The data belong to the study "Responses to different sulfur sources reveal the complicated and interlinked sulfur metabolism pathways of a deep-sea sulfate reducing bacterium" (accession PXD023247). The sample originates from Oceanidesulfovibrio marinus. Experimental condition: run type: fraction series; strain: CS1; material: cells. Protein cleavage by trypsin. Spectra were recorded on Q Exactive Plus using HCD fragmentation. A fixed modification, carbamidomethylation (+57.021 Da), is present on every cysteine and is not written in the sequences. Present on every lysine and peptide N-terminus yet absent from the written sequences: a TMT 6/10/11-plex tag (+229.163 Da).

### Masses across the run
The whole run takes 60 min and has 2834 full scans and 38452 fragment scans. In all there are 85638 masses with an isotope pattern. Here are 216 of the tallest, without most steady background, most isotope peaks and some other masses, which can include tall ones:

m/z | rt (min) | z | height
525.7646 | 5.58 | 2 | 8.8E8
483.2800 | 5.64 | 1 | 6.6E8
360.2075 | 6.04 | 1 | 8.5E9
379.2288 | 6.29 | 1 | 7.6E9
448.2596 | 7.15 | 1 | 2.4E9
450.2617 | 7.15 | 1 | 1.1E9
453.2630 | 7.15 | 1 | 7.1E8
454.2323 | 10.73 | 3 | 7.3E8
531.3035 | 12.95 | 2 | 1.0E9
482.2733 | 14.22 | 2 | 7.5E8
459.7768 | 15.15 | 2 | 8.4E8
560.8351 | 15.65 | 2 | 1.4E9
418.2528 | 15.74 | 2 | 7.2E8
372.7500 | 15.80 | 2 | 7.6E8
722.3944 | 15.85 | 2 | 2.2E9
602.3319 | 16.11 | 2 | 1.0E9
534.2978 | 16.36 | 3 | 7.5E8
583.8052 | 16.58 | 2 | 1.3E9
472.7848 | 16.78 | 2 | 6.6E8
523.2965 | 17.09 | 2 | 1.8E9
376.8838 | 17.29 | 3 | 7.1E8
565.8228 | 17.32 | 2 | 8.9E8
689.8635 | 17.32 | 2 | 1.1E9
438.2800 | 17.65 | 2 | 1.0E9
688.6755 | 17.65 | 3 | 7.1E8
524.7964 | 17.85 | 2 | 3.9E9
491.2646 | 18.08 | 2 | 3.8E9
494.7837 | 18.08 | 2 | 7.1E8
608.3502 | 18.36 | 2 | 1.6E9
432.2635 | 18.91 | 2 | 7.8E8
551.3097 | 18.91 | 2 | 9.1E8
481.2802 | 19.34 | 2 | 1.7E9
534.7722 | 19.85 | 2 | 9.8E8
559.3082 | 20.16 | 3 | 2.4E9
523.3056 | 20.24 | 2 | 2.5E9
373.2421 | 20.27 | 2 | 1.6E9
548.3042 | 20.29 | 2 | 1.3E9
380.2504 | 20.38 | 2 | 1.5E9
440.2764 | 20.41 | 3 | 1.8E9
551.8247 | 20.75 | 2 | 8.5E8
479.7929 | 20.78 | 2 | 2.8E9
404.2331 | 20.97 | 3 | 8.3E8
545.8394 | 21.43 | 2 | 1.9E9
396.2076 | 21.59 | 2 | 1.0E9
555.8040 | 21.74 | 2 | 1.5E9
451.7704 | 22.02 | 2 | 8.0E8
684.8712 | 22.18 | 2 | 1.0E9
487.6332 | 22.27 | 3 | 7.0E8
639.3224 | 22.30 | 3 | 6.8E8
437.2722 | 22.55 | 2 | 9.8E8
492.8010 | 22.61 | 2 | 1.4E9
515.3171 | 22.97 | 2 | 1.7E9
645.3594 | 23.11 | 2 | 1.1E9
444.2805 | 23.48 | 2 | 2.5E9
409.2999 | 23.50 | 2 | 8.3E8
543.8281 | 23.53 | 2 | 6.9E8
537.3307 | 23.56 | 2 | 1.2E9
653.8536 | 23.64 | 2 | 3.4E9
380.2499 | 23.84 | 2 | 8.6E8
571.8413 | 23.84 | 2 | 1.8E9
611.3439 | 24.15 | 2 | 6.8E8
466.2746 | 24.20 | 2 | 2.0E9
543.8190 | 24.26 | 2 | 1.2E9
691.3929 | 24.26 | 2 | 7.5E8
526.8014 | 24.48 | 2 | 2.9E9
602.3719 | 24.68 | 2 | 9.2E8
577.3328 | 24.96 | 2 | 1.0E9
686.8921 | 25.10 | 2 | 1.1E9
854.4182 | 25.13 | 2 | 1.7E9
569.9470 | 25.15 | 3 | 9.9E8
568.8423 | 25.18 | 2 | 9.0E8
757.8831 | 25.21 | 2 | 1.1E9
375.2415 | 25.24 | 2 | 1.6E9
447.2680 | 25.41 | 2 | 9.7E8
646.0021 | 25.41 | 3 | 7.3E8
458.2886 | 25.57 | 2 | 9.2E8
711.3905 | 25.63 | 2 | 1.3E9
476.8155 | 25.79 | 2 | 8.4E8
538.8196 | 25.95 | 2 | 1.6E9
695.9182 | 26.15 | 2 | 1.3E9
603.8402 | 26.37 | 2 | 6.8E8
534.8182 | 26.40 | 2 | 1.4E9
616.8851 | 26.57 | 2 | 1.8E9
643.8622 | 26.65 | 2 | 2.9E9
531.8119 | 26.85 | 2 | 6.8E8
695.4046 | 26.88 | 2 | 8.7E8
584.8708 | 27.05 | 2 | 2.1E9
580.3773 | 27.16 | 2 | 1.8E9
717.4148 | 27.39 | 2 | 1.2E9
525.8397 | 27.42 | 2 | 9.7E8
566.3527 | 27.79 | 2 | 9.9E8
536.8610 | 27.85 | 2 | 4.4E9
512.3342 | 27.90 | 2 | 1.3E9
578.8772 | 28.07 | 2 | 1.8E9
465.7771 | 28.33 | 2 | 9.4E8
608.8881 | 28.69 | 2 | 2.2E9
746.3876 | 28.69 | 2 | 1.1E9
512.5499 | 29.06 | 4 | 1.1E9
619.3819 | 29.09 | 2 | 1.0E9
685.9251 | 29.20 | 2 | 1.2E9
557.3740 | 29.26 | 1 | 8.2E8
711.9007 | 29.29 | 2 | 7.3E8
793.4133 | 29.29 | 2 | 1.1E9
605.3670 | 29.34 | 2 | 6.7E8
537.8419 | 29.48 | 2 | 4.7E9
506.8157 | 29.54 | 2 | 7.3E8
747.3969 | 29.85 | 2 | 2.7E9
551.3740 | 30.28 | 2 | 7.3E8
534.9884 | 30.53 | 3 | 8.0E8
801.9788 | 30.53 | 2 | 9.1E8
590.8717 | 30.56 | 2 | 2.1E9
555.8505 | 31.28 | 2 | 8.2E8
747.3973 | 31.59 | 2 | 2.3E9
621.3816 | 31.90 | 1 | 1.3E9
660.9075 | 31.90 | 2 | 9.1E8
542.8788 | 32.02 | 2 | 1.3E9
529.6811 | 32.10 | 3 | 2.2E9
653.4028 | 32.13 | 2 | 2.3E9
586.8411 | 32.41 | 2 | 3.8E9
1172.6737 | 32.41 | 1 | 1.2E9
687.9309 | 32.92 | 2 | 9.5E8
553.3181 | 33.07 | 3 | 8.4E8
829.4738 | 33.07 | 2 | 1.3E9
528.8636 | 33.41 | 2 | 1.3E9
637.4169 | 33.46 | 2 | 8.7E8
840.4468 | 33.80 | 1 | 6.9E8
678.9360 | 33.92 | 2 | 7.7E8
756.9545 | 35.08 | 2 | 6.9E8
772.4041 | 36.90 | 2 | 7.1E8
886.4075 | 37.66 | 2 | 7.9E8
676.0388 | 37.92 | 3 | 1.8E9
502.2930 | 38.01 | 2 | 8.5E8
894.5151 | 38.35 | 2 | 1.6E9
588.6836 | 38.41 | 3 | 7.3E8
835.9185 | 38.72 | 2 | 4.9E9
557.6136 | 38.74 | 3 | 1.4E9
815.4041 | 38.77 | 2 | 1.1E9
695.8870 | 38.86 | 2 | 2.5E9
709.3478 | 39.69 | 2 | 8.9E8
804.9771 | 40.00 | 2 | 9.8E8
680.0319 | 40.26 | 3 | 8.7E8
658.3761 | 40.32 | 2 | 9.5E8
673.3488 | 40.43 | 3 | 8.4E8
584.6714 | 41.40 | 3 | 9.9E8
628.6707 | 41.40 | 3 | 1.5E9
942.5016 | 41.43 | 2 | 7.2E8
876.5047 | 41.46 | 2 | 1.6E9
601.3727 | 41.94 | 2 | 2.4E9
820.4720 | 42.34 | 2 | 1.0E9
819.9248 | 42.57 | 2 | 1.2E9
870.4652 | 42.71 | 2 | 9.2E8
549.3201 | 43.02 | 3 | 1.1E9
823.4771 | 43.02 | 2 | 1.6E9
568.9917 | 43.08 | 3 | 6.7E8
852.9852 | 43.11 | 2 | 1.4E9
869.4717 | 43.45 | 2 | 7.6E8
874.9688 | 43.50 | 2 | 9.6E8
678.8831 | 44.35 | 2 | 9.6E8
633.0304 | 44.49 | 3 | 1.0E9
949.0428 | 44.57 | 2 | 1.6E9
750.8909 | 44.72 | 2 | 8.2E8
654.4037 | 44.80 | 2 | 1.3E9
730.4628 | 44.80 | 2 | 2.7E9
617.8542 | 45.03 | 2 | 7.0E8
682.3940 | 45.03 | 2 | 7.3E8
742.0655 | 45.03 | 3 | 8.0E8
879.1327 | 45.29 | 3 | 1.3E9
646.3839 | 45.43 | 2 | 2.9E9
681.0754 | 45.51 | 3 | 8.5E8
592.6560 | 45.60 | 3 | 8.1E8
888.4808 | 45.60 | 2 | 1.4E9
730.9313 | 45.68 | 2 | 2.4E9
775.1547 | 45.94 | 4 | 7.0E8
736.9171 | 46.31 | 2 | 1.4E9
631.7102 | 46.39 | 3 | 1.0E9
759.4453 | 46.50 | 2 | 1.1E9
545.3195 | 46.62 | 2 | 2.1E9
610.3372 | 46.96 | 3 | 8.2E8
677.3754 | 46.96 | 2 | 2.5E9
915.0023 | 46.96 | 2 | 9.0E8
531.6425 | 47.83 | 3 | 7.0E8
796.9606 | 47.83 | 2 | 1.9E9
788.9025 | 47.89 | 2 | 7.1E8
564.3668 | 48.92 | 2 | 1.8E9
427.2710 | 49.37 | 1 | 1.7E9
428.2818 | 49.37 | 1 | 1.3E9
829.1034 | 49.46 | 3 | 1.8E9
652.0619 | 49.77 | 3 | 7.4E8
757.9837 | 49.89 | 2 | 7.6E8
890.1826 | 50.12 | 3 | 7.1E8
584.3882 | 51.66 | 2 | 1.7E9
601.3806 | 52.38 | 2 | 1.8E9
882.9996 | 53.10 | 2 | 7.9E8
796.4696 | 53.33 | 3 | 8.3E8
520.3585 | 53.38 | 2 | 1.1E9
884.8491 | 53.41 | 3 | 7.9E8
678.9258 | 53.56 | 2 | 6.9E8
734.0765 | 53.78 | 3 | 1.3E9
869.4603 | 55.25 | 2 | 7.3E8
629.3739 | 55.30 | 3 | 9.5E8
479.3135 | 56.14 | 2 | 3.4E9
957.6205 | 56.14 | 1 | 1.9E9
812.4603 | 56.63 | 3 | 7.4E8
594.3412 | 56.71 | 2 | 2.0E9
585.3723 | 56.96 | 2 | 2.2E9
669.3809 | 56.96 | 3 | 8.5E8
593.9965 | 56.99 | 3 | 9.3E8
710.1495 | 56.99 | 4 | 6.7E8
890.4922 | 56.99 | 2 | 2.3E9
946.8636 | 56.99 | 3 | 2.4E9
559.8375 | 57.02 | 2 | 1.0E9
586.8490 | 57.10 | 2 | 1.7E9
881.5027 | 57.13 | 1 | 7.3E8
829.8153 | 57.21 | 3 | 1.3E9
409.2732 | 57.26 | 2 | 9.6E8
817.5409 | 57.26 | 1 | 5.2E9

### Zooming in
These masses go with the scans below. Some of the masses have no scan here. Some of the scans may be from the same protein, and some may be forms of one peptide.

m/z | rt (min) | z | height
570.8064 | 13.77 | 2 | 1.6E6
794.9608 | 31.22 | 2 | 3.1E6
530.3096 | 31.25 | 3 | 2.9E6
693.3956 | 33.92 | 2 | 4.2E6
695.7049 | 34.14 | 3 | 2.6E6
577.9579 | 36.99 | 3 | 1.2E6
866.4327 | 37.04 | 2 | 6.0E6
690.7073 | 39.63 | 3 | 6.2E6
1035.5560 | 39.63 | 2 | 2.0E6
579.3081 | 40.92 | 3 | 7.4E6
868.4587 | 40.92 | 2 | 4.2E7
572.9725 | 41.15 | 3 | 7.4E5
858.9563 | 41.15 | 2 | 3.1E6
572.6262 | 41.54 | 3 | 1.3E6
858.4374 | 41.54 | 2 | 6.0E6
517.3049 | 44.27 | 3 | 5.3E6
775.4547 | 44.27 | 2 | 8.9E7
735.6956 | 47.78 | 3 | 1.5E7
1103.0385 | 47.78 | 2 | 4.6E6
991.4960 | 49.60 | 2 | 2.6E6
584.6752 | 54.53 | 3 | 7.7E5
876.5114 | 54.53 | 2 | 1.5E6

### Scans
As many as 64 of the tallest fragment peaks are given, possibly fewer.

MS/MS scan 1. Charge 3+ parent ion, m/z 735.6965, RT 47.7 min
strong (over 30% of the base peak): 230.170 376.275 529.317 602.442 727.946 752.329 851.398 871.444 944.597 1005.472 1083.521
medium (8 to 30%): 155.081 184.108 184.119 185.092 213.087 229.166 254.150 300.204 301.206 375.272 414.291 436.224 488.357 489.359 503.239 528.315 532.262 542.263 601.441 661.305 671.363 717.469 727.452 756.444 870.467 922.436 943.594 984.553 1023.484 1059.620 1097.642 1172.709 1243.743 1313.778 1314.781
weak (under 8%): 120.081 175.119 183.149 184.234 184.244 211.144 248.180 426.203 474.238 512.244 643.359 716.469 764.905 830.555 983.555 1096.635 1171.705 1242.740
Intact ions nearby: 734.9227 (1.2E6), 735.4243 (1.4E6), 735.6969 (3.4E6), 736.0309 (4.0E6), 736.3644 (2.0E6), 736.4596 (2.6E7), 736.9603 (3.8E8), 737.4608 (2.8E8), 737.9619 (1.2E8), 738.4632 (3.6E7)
Candidate sequences:
* DEYDVATVPDPLEGWNR (prob. 99%)
Fragment ions:
175.119 → y1+
532.262 → y4+
661.305 → y5+
871.444 → y7+
436.224 → y7++
1083.521 → y9+
542.263 → y9++
474.238 → b2+
752.329 → b4+
851.398 → b5+
922.436 → b6+
1023.484 → b7+
1005.472 → b7-H2O+
230.170 → cleaved tag

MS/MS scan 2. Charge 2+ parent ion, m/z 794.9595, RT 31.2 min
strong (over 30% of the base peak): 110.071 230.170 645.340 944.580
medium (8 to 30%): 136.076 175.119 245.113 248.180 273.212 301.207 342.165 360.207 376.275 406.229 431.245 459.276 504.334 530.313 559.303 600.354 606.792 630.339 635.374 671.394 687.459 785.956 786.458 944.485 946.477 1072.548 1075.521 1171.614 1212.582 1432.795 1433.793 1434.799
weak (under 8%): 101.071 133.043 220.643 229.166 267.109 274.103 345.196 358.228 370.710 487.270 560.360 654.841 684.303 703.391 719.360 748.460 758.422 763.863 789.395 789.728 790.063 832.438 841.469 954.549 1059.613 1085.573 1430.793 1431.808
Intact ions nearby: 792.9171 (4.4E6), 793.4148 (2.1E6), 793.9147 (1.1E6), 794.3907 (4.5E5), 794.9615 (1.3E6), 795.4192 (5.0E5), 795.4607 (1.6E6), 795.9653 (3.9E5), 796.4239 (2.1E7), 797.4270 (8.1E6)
Candidate sequences:
* AGTADPVIMQK (prob. 99%)
Fragment ions:
376.275 → y1+
504.334 → y2+
635.374 → y3+
748.460 → y4+
944.580 → y6+
1059.613 → y7+
301.207 → b1+
358.228 → b2+
459.276 → b3+
530.313 → b4+
645.340 → b5+
954.549 → b8+
273.212 → a1+
785.956 → precursor-H2O++
101.071 → immonium Q
230.170 → cleaved tag
786.458 → precursor-H2O++ iso1

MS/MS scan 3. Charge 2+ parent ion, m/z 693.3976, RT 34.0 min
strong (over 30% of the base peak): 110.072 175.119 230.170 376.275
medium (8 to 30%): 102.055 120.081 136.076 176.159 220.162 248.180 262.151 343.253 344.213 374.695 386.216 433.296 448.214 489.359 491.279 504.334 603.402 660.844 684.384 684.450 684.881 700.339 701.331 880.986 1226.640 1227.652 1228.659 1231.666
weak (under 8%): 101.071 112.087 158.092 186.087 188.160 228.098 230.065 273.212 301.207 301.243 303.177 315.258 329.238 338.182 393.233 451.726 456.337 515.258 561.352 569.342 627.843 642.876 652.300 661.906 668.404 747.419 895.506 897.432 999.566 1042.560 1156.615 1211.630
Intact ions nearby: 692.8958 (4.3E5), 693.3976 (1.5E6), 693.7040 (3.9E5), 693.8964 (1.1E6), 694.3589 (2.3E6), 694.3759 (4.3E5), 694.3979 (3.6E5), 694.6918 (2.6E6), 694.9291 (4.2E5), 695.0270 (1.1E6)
Candidate sequences:
* NFYENLK (prob. 99%)
Fragment ions:
376.275 → y1+
489.359 → y2+
603.402 → y3+
895.506 → y5+
344.213 → b1+
491.279 → b2+
897.432 → b5+
684.384 → precursor-H2O++
684.881 → precursor-NH3++
102.055 → immonium E
120.081 → immonium F
136.076 → immonium Y
230.170 → cleaved tag

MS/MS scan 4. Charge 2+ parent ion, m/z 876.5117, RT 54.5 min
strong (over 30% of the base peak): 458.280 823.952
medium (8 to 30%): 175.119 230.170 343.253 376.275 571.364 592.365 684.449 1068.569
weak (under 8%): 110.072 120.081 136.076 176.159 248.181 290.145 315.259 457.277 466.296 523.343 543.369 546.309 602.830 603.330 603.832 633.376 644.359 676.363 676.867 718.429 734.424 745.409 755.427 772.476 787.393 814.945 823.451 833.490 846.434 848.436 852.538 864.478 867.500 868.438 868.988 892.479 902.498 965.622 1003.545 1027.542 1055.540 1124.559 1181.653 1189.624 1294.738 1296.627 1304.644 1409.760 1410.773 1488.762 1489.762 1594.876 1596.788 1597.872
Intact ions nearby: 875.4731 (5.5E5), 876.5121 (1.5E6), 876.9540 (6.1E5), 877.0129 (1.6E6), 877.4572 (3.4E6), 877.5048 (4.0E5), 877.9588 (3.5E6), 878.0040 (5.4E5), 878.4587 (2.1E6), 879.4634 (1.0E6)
Candidate sequences:
* LDILPAIGPTIEDR (prob. 99%)
Fragment ions:
175.119 → y1+
290.145 → y2+
787.393 → y7+
1068.569 → y10+
1181.653 → y11+
1294.738 → y12+
1409.760 → y13+
343.253 → b1+
458.280 → b2+
571.364 → b3+
684.449 → b4+
852.538 → b6+
965.622 → b7+
315.259 → a1+
543.369 → a3+
867.500 → precursor-H2O++
230.170 → cleaved tag
1410.773 → y13+ iso1

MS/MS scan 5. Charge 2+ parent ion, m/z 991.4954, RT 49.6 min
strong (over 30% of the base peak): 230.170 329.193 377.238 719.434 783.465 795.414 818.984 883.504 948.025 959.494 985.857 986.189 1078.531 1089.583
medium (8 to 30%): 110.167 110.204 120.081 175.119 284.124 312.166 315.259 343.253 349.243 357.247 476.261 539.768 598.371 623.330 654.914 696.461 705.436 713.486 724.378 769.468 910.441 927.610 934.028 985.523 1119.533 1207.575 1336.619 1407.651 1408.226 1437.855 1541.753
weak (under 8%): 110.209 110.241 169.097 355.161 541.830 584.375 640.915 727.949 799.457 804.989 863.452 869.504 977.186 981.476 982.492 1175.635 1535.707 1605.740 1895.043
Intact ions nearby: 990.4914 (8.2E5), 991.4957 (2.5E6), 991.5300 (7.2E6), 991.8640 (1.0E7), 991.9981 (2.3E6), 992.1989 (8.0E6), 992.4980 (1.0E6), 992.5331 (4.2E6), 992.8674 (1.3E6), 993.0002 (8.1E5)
Candidate sequences:
* FPM(+15.99)LEPEEEFELAR (prob. 35%)
Fragment ions:
175.119 → y1+
1119.533 → y9+
1605.740 → y13+
377.238 → b1+
863.452 → b5+
1541.753 → y13-CH4SO+
799.457 → b5-CH4SO+
349.243 → a1+
959.494 → precursor-CH4SO++
982.492 → precursor-H2O++
120.081 → immonium F
230.170 → cleaved tag

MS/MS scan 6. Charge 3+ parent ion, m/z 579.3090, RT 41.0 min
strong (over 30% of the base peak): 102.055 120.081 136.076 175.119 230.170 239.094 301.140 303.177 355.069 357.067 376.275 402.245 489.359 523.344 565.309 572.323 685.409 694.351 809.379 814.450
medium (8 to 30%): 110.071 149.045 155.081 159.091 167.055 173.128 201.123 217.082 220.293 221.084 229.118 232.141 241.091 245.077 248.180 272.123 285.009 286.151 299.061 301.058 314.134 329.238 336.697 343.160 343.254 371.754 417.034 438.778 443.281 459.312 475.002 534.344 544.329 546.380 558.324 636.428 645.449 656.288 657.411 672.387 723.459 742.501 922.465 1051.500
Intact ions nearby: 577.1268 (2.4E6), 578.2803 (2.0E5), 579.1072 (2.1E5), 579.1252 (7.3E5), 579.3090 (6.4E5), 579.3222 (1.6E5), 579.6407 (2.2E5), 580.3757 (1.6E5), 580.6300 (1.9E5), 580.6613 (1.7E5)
Candidate sequences:
* VNELEIDEYVAGR (prob. 99%)
Fragment ions:
175.119 → y1+
232.141 → y2+
303.177 → y3+
402.245 → y4+
565.309 → y5+
694.351 → y6+
809.379 → y7+
922.465 → y8+
1051.500 → y9+
329.238 → b1+
443.281 → b2+
572.323 → b3+
685.409 → b4+
814.450 → b5+
286.151 → y3-NH3+
544.329 → a3+
657.411 → a4+
102.055 → immonium E
136.076 → immonium Y
230.170 → cleaved tag

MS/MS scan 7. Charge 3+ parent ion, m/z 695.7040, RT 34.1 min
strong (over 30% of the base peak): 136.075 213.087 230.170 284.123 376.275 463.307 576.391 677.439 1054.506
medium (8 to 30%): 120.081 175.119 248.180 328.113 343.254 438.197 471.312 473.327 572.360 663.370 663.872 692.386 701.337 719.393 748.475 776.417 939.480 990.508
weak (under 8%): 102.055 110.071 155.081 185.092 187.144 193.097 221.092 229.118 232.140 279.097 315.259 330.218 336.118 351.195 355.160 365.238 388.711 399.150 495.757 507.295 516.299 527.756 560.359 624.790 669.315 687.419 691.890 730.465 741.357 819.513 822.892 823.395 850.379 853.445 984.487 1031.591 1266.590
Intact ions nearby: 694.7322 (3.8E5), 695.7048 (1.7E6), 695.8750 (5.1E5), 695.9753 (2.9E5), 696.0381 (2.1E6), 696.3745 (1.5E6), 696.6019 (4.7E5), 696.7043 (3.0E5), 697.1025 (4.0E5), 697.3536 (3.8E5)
Candidate sequences:
* LQTM(+15.99)GYDPDAATLSK (prob. 99%)
Fragment ions:
376.275 → y1+
463.307 → y2+
576.391 → y3+
677.439 → y4+
748.475 → y5+
819.513 → y6+
1031.591 → y8+
516.299 → y8++
343.254 → b1+
471.312 → b2+
572.360 → b3+
719.393 → b4+
776.417 → b5+
939.480 → b6+
1054.506 → b7+
1266.590 → b9+
330.218 → y4-H2O++
730.465 → y5-H2O+
507.295 → y8-H2O++
990.508 → b7-CH4SO+
315.259 → a1+
185.092 → internal-DP-CO
193.097 → internal-GY-CO
213.087 → internal-DP
221.092 → internal-GY
279.097 → internal-YD
284.123 → internal-PDA
328.113 → internal-DPD
336.118 → internal-GYD
355.160 → internal-PDAA
399.150 → internal-DPDA
136.075 → immonium Y
230.170 → cleaved tag

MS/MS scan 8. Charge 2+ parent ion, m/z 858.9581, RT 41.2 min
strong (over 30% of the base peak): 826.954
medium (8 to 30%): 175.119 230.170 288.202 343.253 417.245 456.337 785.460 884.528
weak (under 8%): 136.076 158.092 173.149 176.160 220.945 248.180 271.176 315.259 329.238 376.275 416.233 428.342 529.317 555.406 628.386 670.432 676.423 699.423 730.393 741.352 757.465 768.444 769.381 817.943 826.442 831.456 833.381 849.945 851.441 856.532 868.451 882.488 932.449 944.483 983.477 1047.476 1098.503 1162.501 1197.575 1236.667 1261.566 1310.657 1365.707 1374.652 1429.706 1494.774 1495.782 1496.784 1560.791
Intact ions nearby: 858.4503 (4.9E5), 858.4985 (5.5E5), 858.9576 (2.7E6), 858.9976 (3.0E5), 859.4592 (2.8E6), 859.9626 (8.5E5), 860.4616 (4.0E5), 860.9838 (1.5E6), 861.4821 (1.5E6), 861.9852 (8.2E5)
Candidate sequences:
* LLVDDVPM(+15.99)GDEIR (prob. 99%)
Fragment ions:
175.119 → y1+
288.202 → y2+
417.245 → y3+
833.381 → y7+
932.449 → y8+
1047.476 → y9+
1162.501 → y10+
1261.566 → y11+
1374.652 → y12+
343.253 → b1+
456.337 → b2+
555.406 → b3+
670.432 → b4+
785.460 → b5+
884.528 → b6+
1429.706 → b11+
158.092 → y1-NH3+
271.176 → y2-NH3+
769.381 → y7-CH4SO+
868.451 → y8-CH4SO+
983.477 → y9-CH4SO+
1098.503 → y10-CH4SO+
1197.575 → y11-CH4SO+
1310.657 → y12-CH4SO+
1236.667 → b10-CH4SO+
1365.707 → b11-CH4SO+
315.259 → a1+
428.342 → a2+
757.465 → a5+
856.532 → a6+
826.954 → precursor-CH4SO++
849.945 → precursor-H2O++
230.170 → cleaved tag

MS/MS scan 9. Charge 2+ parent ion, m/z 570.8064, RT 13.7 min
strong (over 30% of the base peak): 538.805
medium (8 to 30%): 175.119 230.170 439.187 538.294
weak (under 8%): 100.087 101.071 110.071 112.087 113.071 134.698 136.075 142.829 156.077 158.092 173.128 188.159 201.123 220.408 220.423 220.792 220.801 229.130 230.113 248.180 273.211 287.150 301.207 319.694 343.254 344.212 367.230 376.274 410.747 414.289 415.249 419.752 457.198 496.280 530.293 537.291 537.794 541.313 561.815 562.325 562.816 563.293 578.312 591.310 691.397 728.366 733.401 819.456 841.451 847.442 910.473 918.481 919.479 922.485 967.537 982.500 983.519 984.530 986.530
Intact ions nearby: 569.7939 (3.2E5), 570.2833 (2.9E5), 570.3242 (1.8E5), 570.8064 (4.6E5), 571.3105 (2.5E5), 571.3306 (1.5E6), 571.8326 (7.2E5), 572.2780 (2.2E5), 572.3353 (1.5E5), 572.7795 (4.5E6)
Candidate sequences:
* NAYIQM(+15.99)R (prob. 99%)
Fragment ions:
175.119 → y1+
563.293 → y4+
344.212 → b1+
415.249 → b2+
578.312 → b3+
691.397 → b4+
819.456 → b5+
158.092 → y1-NH3+
733.401 → y6-CH4SO+
538.805 → precursor-CH4SO++
101.071 → immonium Q
112.087 → immonium R-NH3
136.075 → immonium Y
230.170 → cleaved tag
Probable co-eluting peptide: ALHSLSER/2 at m/z 571.33, with b2+ 414.289, y5+ 591.310, y6+ 728.366, y7+ 841.451, b7+ 967.537

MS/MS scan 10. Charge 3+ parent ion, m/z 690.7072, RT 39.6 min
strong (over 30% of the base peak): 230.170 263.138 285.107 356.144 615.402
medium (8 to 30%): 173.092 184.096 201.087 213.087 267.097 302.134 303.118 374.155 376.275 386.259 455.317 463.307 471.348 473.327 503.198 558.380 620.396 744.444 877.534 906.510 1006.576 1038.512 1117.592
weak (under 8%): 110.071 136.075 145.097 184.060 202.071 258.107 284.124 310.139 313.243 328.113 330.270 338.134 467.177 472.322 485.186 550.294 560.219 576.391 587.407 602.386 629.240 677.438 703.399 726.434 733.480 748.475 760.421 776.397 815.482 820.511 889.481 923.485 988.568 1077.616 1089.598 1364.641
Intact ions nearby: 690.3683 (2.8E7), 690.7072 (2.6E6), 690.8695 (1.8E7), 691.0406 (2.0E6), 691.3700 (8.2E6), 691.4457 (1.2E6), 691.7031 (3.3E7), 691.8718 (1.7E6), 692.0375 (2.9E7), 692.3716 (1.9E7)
Candidate sequences:
* LQTMGYDPDAATLSK as its M+1 isotope (prob. 90%)
Fragment ions:
376.275 → y1+
463.307 → y2+
576.391 → y3+
677.438 → y4+
748.475 → y5+
703.399 → b4+
760.421 → b5+
923.485 → b6+
1038.512 → b7+
558.380 → y3-H2O+
136.075 → immonium Y
230.170 → cleaved tag

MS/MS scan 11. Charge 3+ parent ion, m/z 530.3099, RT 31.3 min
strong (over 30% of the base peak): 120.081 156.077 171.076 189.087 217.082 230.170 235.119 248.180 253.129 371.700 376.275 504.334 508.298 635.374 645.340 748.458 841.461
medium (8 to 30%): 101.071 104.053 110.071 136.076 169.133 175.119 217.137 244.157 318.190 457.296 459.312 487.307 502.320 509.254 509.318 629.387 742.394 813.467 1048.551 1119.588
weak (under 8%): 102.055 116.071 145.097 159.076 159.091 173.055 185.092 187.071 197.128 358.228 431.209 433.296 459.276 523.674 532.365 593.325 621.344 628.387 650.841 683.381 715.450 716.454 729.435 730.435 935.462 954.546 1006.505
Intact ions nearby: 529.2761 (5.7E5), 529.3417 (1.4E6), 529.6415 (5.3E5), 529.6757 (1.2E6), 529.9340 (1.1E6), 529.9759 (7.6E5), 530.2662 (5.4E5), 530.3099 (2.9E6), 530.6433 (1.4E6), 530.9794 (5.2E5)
The same neutral mass as scan 2, at another charge and at about the same time. The peaks in common include that scan's b2+, b3+, b5+, b8+, y1+, y2+, y3+ and y4+.
Candidate sequences:
* AGTADPVIMQK (prob. 99%)
Fragment ions:
376.275 → y1+
504.334 → y2+
635.374 → y3+
318.190 → y3++
748.458 → y4+
358.228 → b2+
459.276 → b3+
645.340 → b5+
742.394 → b6+
841.461 → b7+
954.546 → b8+
487.307 → y2-NH3+
244.157 → y2-NH3++
813.467 → a7+
101.071 → immonium Q
104.053 → immonium M
230.170 → cleaved tag

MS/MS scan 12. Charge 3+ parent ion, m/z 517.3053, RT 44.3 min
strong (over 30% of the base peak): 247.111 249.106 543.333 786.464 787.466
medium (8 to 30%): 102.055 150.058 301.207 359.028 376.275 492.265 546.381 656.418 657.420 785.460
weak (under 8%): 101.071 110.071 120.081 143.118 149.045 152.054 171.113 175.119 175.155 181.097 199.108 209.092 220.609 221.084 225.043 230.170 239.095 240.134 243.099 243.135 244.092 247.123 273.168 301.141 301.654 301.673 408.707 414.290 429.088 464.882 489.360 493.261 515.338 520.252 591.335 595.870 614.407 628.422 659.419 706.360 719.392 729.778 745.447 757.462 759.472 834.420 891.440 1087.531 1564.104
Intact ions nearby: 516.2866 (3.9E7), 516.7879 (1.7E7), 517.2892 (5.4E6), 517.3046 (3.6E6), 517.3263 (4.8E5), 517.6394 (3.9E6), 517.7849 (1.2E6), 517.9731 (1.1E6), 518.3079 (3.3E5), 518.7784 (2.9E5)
Candidate sequences:
* FDVQDGLGIK (prob. 90%)
Fragment ions:
376.275 → y1+
489.360 → y2+
546.381 → y3+
492.265 → b2+
591.335 → b3+
719.392 → b4+
834.420 → b5+
891.440 → b6+
101.071 → immonium Q
120.081 → immonium F
230.170 → cleaved tag

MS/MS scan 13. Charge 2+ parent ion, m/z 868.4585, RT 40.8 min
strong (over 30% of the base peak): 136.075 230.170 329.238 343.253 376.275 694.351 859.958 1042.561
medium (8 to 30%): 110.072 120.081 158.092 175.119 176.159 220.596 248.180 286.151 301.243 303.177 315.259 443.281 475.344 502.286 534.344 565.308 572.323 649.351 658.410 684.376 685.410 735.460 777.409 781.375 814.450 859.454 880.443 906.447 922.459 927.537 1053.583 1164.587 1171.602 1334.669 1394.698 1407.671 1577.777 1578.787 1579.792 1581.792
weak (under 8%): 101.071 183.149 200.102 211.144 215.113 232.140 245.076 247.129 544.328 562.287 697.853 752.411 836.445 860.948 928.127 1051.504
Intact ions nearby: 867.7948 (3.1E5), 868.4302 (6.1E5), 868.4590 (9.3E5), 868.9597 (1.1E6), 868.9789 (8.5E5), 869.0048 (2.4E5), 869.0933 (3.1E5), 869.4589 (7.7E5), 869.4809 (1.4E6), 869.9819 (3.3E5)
Same neutral mass as scan 6, in a different charge state and at about the same time. Recurring here: that scan's b5+, y1+, y2+, y3+, y5+, y6+, y8+ and y9+.
Candidate sequences:
* VNELEIDEYVAGR (prob. 99%)
Fragment ions:
175.119 → y1+
232.140 → y2+
303.177 → y3+
565.308 → y5+
694.351 → y6+
922.459 → y8+
1051.504 → y9+
1164.587 → y10+
1407.671 → y12+
329.238 → b1+
443.281 → b2+
572.323 → b3+
685.410 → b4+
814.450 → b5+
927.537 → b6+
1042.561 → b7+
1171.602 → b8+
1334.669 → b9+
158.092 → y1-NH3+
215.113 → y2-NH3+
286.151 → y3-NH3+
301.243 → a1+
544.328 → a3+
859.454 → precursor-H2O++
245.076 → internal-DE
136.075 → immonium Y
230.170 → cleaved tag

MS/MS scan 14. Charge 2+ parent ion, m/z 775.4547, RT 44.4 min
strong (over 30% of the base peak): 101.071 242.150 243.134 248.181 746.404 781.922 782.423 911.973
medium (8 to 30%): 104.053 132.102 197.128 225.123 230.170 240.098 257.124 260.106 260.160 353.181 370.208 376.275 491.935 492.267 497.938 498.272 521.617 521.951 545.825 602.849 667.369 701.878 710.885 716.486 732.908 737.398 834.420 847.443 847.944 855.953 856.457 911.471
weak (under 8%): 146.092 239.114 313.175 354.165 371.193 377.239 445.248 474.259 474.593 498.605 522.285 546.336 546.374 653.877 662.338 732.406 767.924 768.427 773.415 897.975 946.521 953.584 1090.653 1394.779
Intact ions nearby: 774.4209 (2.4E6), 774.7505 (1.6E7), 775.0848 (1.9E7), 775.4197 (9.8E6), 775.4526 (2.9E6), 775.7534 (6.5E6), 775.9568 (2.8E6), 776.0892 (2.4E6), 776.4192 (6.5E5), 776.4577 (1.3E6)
Same neutral mass as scan 12, in a different charge state and at about the same time. Shared peaks include scan 12's b2+, b5+ and y1+.
Candidate sequences:
* FDVQDGLGIK (prob. 90%)
Fragment ions:
376.275 → y1+
716.486 → y5+
377.239 → b1+
492.267 → b2+
834.420 → b5+
474.259 → b2-H2O+
101.071 → immonium Q
230.170 → cleaved tag

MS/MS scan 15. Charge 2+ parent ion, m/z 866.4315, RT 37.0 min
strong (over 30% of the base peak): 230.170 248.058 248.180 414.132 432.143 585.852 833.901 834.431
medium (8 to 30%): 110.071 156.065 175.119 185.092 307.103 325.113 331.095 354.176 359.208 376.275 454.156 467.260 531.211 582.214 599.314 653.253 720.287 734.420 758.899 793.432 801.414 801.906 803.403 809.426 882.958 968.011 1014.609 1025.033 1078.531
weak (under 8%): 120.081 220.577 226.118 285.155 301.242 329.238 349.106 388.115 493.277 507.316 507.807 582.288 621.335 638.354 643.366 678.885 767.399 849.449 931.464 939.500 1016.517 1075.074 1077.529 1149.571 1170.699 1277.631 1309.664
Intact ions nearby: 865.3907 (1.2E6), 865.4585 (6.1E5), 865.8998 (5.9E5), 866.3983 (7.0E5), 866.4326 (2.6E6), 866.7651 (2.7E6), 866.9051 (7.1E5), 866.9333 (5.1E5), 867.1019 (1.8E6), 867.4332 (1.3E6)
Candidate sequences:
* EFFGVTGQVDM(+15.99)TR (prob. 90%)
Fragment ions:
175.119 → y1+
359.208 → b1+
809.426 → b5+
1309.664 → b10+
1078.531 → b8-NH3+
834.431 → precursor-CH4SO++
120.081 → immonium F
230.170 → cleaved tag

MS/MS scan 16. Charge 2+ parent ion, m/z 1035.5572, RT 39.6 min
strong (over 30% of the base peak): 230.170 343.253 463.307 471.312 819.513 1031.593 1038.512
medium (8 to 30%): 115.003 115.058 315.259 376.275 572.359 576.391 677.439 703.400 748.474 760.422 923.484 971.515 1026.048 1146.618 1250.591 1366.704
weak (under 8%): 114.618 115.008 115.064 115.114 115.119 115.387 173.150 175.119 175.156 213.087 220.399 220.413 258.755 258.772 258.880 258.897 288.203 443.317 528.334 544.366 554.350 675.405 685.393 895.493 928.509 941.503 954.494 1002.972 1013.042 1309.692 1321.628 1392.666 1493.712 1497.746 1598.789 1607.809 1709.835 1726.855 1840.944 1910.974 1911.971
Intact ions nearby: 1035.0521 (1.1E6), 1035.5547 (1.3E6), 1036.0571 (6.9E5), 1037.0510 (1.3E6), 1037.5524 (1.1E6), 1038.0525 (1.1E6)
Candidate sequences:
* LQTMGYDPDAATLSK as its M+1 isotope (prob. 99%)
Fragment ions:
376.275 → y1+
463.307 → y2+
576.391 → y3+
677.439 → y4+
748.474 → y5+
819.513 → y6+
1031.593 → y8+
1146.618 → y9+
1309.692 → y10+
1366.704 → y11+
1497.746 → y12+
1598.789 → y13+
1726.855 → y14+
343.253 → b1+
471.312 → b2+
572.359 → b3+
703.400 → b4+
760.422 → b5+
923.484 → b6+
1038.512 → b7+
1250.591 → b9+
1321.628 → b10+
1392.666 → b11+
1493.712 → b12+
1709.835 → y14-NH3+
554.350 → b3-H2O+
685.393 → b4-H2O+
315.259 → a1+
443.317 → a2+
544.366 → a3+
675.405 → a4+
895.493 → a6+
1026.048 → precursor-H2O++
213.087 → internal-DP
230.170 → cleaved tag

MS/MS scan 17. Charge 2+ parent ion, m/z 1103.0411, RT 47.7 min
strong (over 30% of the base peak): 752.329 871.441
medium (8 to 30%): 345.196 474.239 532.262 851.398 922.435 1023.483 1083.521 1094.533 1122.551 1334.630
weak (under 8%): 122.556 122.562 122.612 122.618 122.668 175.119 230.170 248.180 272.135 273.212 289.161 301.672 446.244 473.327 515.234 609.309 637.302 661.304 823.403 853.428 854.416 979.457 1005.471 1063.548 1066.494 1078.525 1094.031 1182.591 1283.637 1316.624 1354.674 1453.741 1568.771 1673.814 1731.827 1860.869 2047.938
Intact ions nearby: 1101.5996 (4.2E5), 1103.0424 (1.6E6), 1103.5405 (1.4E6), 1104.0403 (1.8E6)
The same neutral mass as scan 1, at another charge and at about the same time. Recurring here: that scan's b5+, b6+, b7+, y1+, y4+, y5+, y7+ and y9+.
Candidate sequences:
* DEYDVATVPDPLEGWNR (prob. 99%)
Fragment ions:
175.119 → y1+
289.161 → y2+
532.262 → y4+
661.304 → y5+
871.441 → y7+
1083.521 → y9+
1182.591 → y10+
1283.637 → y11+
1354.674 → y12+
1453.741 → y13+
1568.771 → y14+
1731.827 → y15+
1860.869 → y16+
345.196 → b1+
474.239 → b2+
637.302 → b3+
752.329 → b4+
851.398 → b5+
922.435 → b6+
1023.483 → b7+
1122.551 → b8+
1334.630 → b10+
1673.814 → b13+
272.135 → y2-NH3+
515.234 → y4-NH3+
853.428 → y7-H2O+
854.416 → y7-NH3+
1066.494 → y9-NH3+
1005.471 → b7-H2O+
1316.624 → b10-H2O+
446.244 → a2+
609.309 → a3+
823.403 → a5+
1094.031 → precursor-H2O++
230.170 → cleaved tag
1094.533 → precursor-H2O++ iso1

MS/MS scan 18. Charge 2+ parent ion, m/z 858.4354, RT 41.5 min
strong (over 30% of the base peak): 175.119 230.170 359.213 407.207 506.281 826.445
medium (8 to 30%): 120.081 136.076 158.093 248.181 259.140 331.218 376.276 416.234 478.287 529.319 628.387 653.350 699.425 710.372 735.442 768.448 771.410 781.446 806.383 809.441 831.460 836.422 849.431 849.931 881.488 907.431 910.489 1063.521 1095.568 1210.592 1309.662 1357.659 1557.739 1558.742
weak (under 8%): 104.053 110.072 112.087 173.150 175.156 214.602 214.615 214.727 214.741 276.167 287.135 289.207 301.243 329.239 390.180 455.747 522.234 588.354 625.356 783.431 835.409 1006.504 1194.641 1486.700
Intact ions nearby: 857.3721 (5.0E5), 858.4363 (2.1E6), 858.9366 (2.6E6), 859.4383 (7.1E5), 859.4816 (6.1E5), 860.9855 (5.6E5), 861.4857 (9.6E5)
Relative to scan 15, this peptide measures about 15.99 Da lighter. The peaks in common include that scan's b1+, b5+, b10+ and y1+.
Candidate sequences:
* EFFGVTGQVDMTR (prob. 99%)
Fragment ions:
175.119 → y1+
276.167 → y2+
407.207 → y3+
522.234 → y4+
806.383 → y7+
907.431 → y8+
1006.504 → y9+
1063.521 → y10+
1210.592 → y11+
1357.659 → y12+
359.213 → b1+
506.281 → b2+
653.350 → b3+
710.372 → b4+
809.441 → b5+
910.489 → b6+
1095.568 → b8+
1194.641 → b9+
1309.662 → b10+
158.093 → y1-NH3+
259.140 → y2-NH3+
390.180 → y3-NH3+
331.218 → a1+
478.287 → a2+
625.356 → a3+
781.446 → a5+
849.431 → precursor-H2O++
287.135 → internal-TGQ
104.053 → immonium M
112.087 → immonium R-NH3
120.081 → immonium F
230.170 → cleaved tag
849.931 → precursor-H2O++ iso1

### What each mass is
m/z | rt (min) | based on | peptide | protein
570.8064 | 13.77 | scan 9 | NAYIQM(+15.99)R | VacJ family lipoprotein (A0A6P1ZKX7)
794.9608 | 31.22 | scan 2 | AGTADPVIMQK | Leucine-binding protein domain-containing protein (A0ABX6NLC4)
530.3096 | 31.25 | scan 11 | AGTADPVIMQK | Leucine-binding protein domain-containing protein (A0ABX6NLC4)
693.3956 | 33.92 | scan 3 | NFYENLK | VacJ family lipoprotein (A0A6P1ZKX7)
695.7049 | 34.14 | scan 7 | LQTM(+15.99)GYDPDAATLSK | RNA polymerase sigma factor (A0A6P1ZM13)
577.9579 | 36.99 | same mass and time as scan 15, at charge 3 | EFFGVTGQVDM(+15.99)TR | Leucine-binding protein domain-containing protein (A0ABX6NLC4)
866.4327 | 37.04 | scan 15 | EFFGVTGQVDM(+15.99)TR | Leucine-binding protein domain-containing protein (A0ABX6NLC4)
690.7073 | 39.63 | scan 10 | LQTMGYDPDAATLSK as its M+1 isotope | RNA polymerase sigma factor (A0A6P1ZM13)
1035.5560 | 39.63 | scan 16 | LQTMGYDPDAATLSK as its M+1 isotope | RNA polymerase sigma factor (A0A6P1ZM13)
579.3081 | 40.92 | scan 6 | VNELEIDEYVAGR | Phenylphosphate carboxylase subunit delta (A0A6P1ZB04)
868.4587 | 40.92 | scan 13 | VNELEIDEYVAGR | Phenylphosphate carboxylase subunit delta (A0A6P1ZB04)
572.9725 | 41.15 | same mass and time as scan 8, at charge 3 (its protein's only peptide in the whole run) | LLVDDVPM(+15.99)GDEIR | cmk (rests on one peptide)
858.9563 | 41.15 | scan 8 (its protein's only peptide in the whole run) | LLVDDVPM(+15.99)GDEIR | cmk (rests on one peptide)
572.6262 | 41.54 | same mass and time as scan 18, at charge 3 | EFFGVTGQVDMTR | Leucine-binding protein domain-containing protein (A0ABX6NLC4)
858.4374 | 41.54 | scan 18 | EFFGVTGQVDMTR | Leucine-binding protein domain-containing protein (A0ABX6NLC4)
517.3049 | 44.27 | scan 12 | FDVQDGLGIK | Phenylphosphate carboxylase subunit delta (A0A6P1ZB04)
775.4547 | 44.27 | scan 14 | FDVQDGLGIK | Phenylphosphate carboxylase subunit delta (A0A6P1ZB04)
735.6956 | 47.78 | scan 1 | DEYDVATVPDPLEGWNR | VacJ family lipoprotein (A0A6P1ZKX7)
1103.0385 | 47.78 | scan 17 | DEYDVATVPDPLEGWNR | VacJ family lipoprotein (A0A6P1ZKX7)
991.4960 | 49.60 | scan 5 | FPM(+15.99)LEPEEEFELAR (only a guess) | RNA polymerase sigma factor (A0A6P1ZM13), if the peptide is right
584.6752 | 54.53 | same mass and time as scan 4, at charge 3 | LDILPAIGPTIEDR | RNA polymerase sigma factor (A0A6P1ZM13)
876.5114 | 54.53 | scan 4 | LDILPAIGPTIEDR | RNA polymerase sigma factor (A0A6P1ZM13)

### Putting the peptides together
- Scans 1, 3, 9 and 17: 3 peptides of VacJ family lipoprotein (DQK91_08305, A0A6P1ZKX7). These scans cover residues 103-119, 154-160 and 307-313 of its 319 residues.
- Scans 2, 11, 15 and 18: 2 peptides of Leucine-binding protein domain-containing protein (E8L03_19235, A0ABX6NLC4). These scans cover residues 360-370 and 377-389 of its 437 residues.
- Scans 4, 7, 10 and 16: 2 peptides of RNA polymerase sigma factor (DQK91_07275, A0A6P1ZM13). These scans cover residues 222-236 and 272-285 of its 371 residues. Scan 5 may belong here too.
- Scans 6, 12, 13 and 14: 2 peptides of Phenylphosphate carboxylase subunit delta (DQK91_20910, A0A6P1ZB04). These scans cover residues 41-50 and 74-86 of its 190 residues.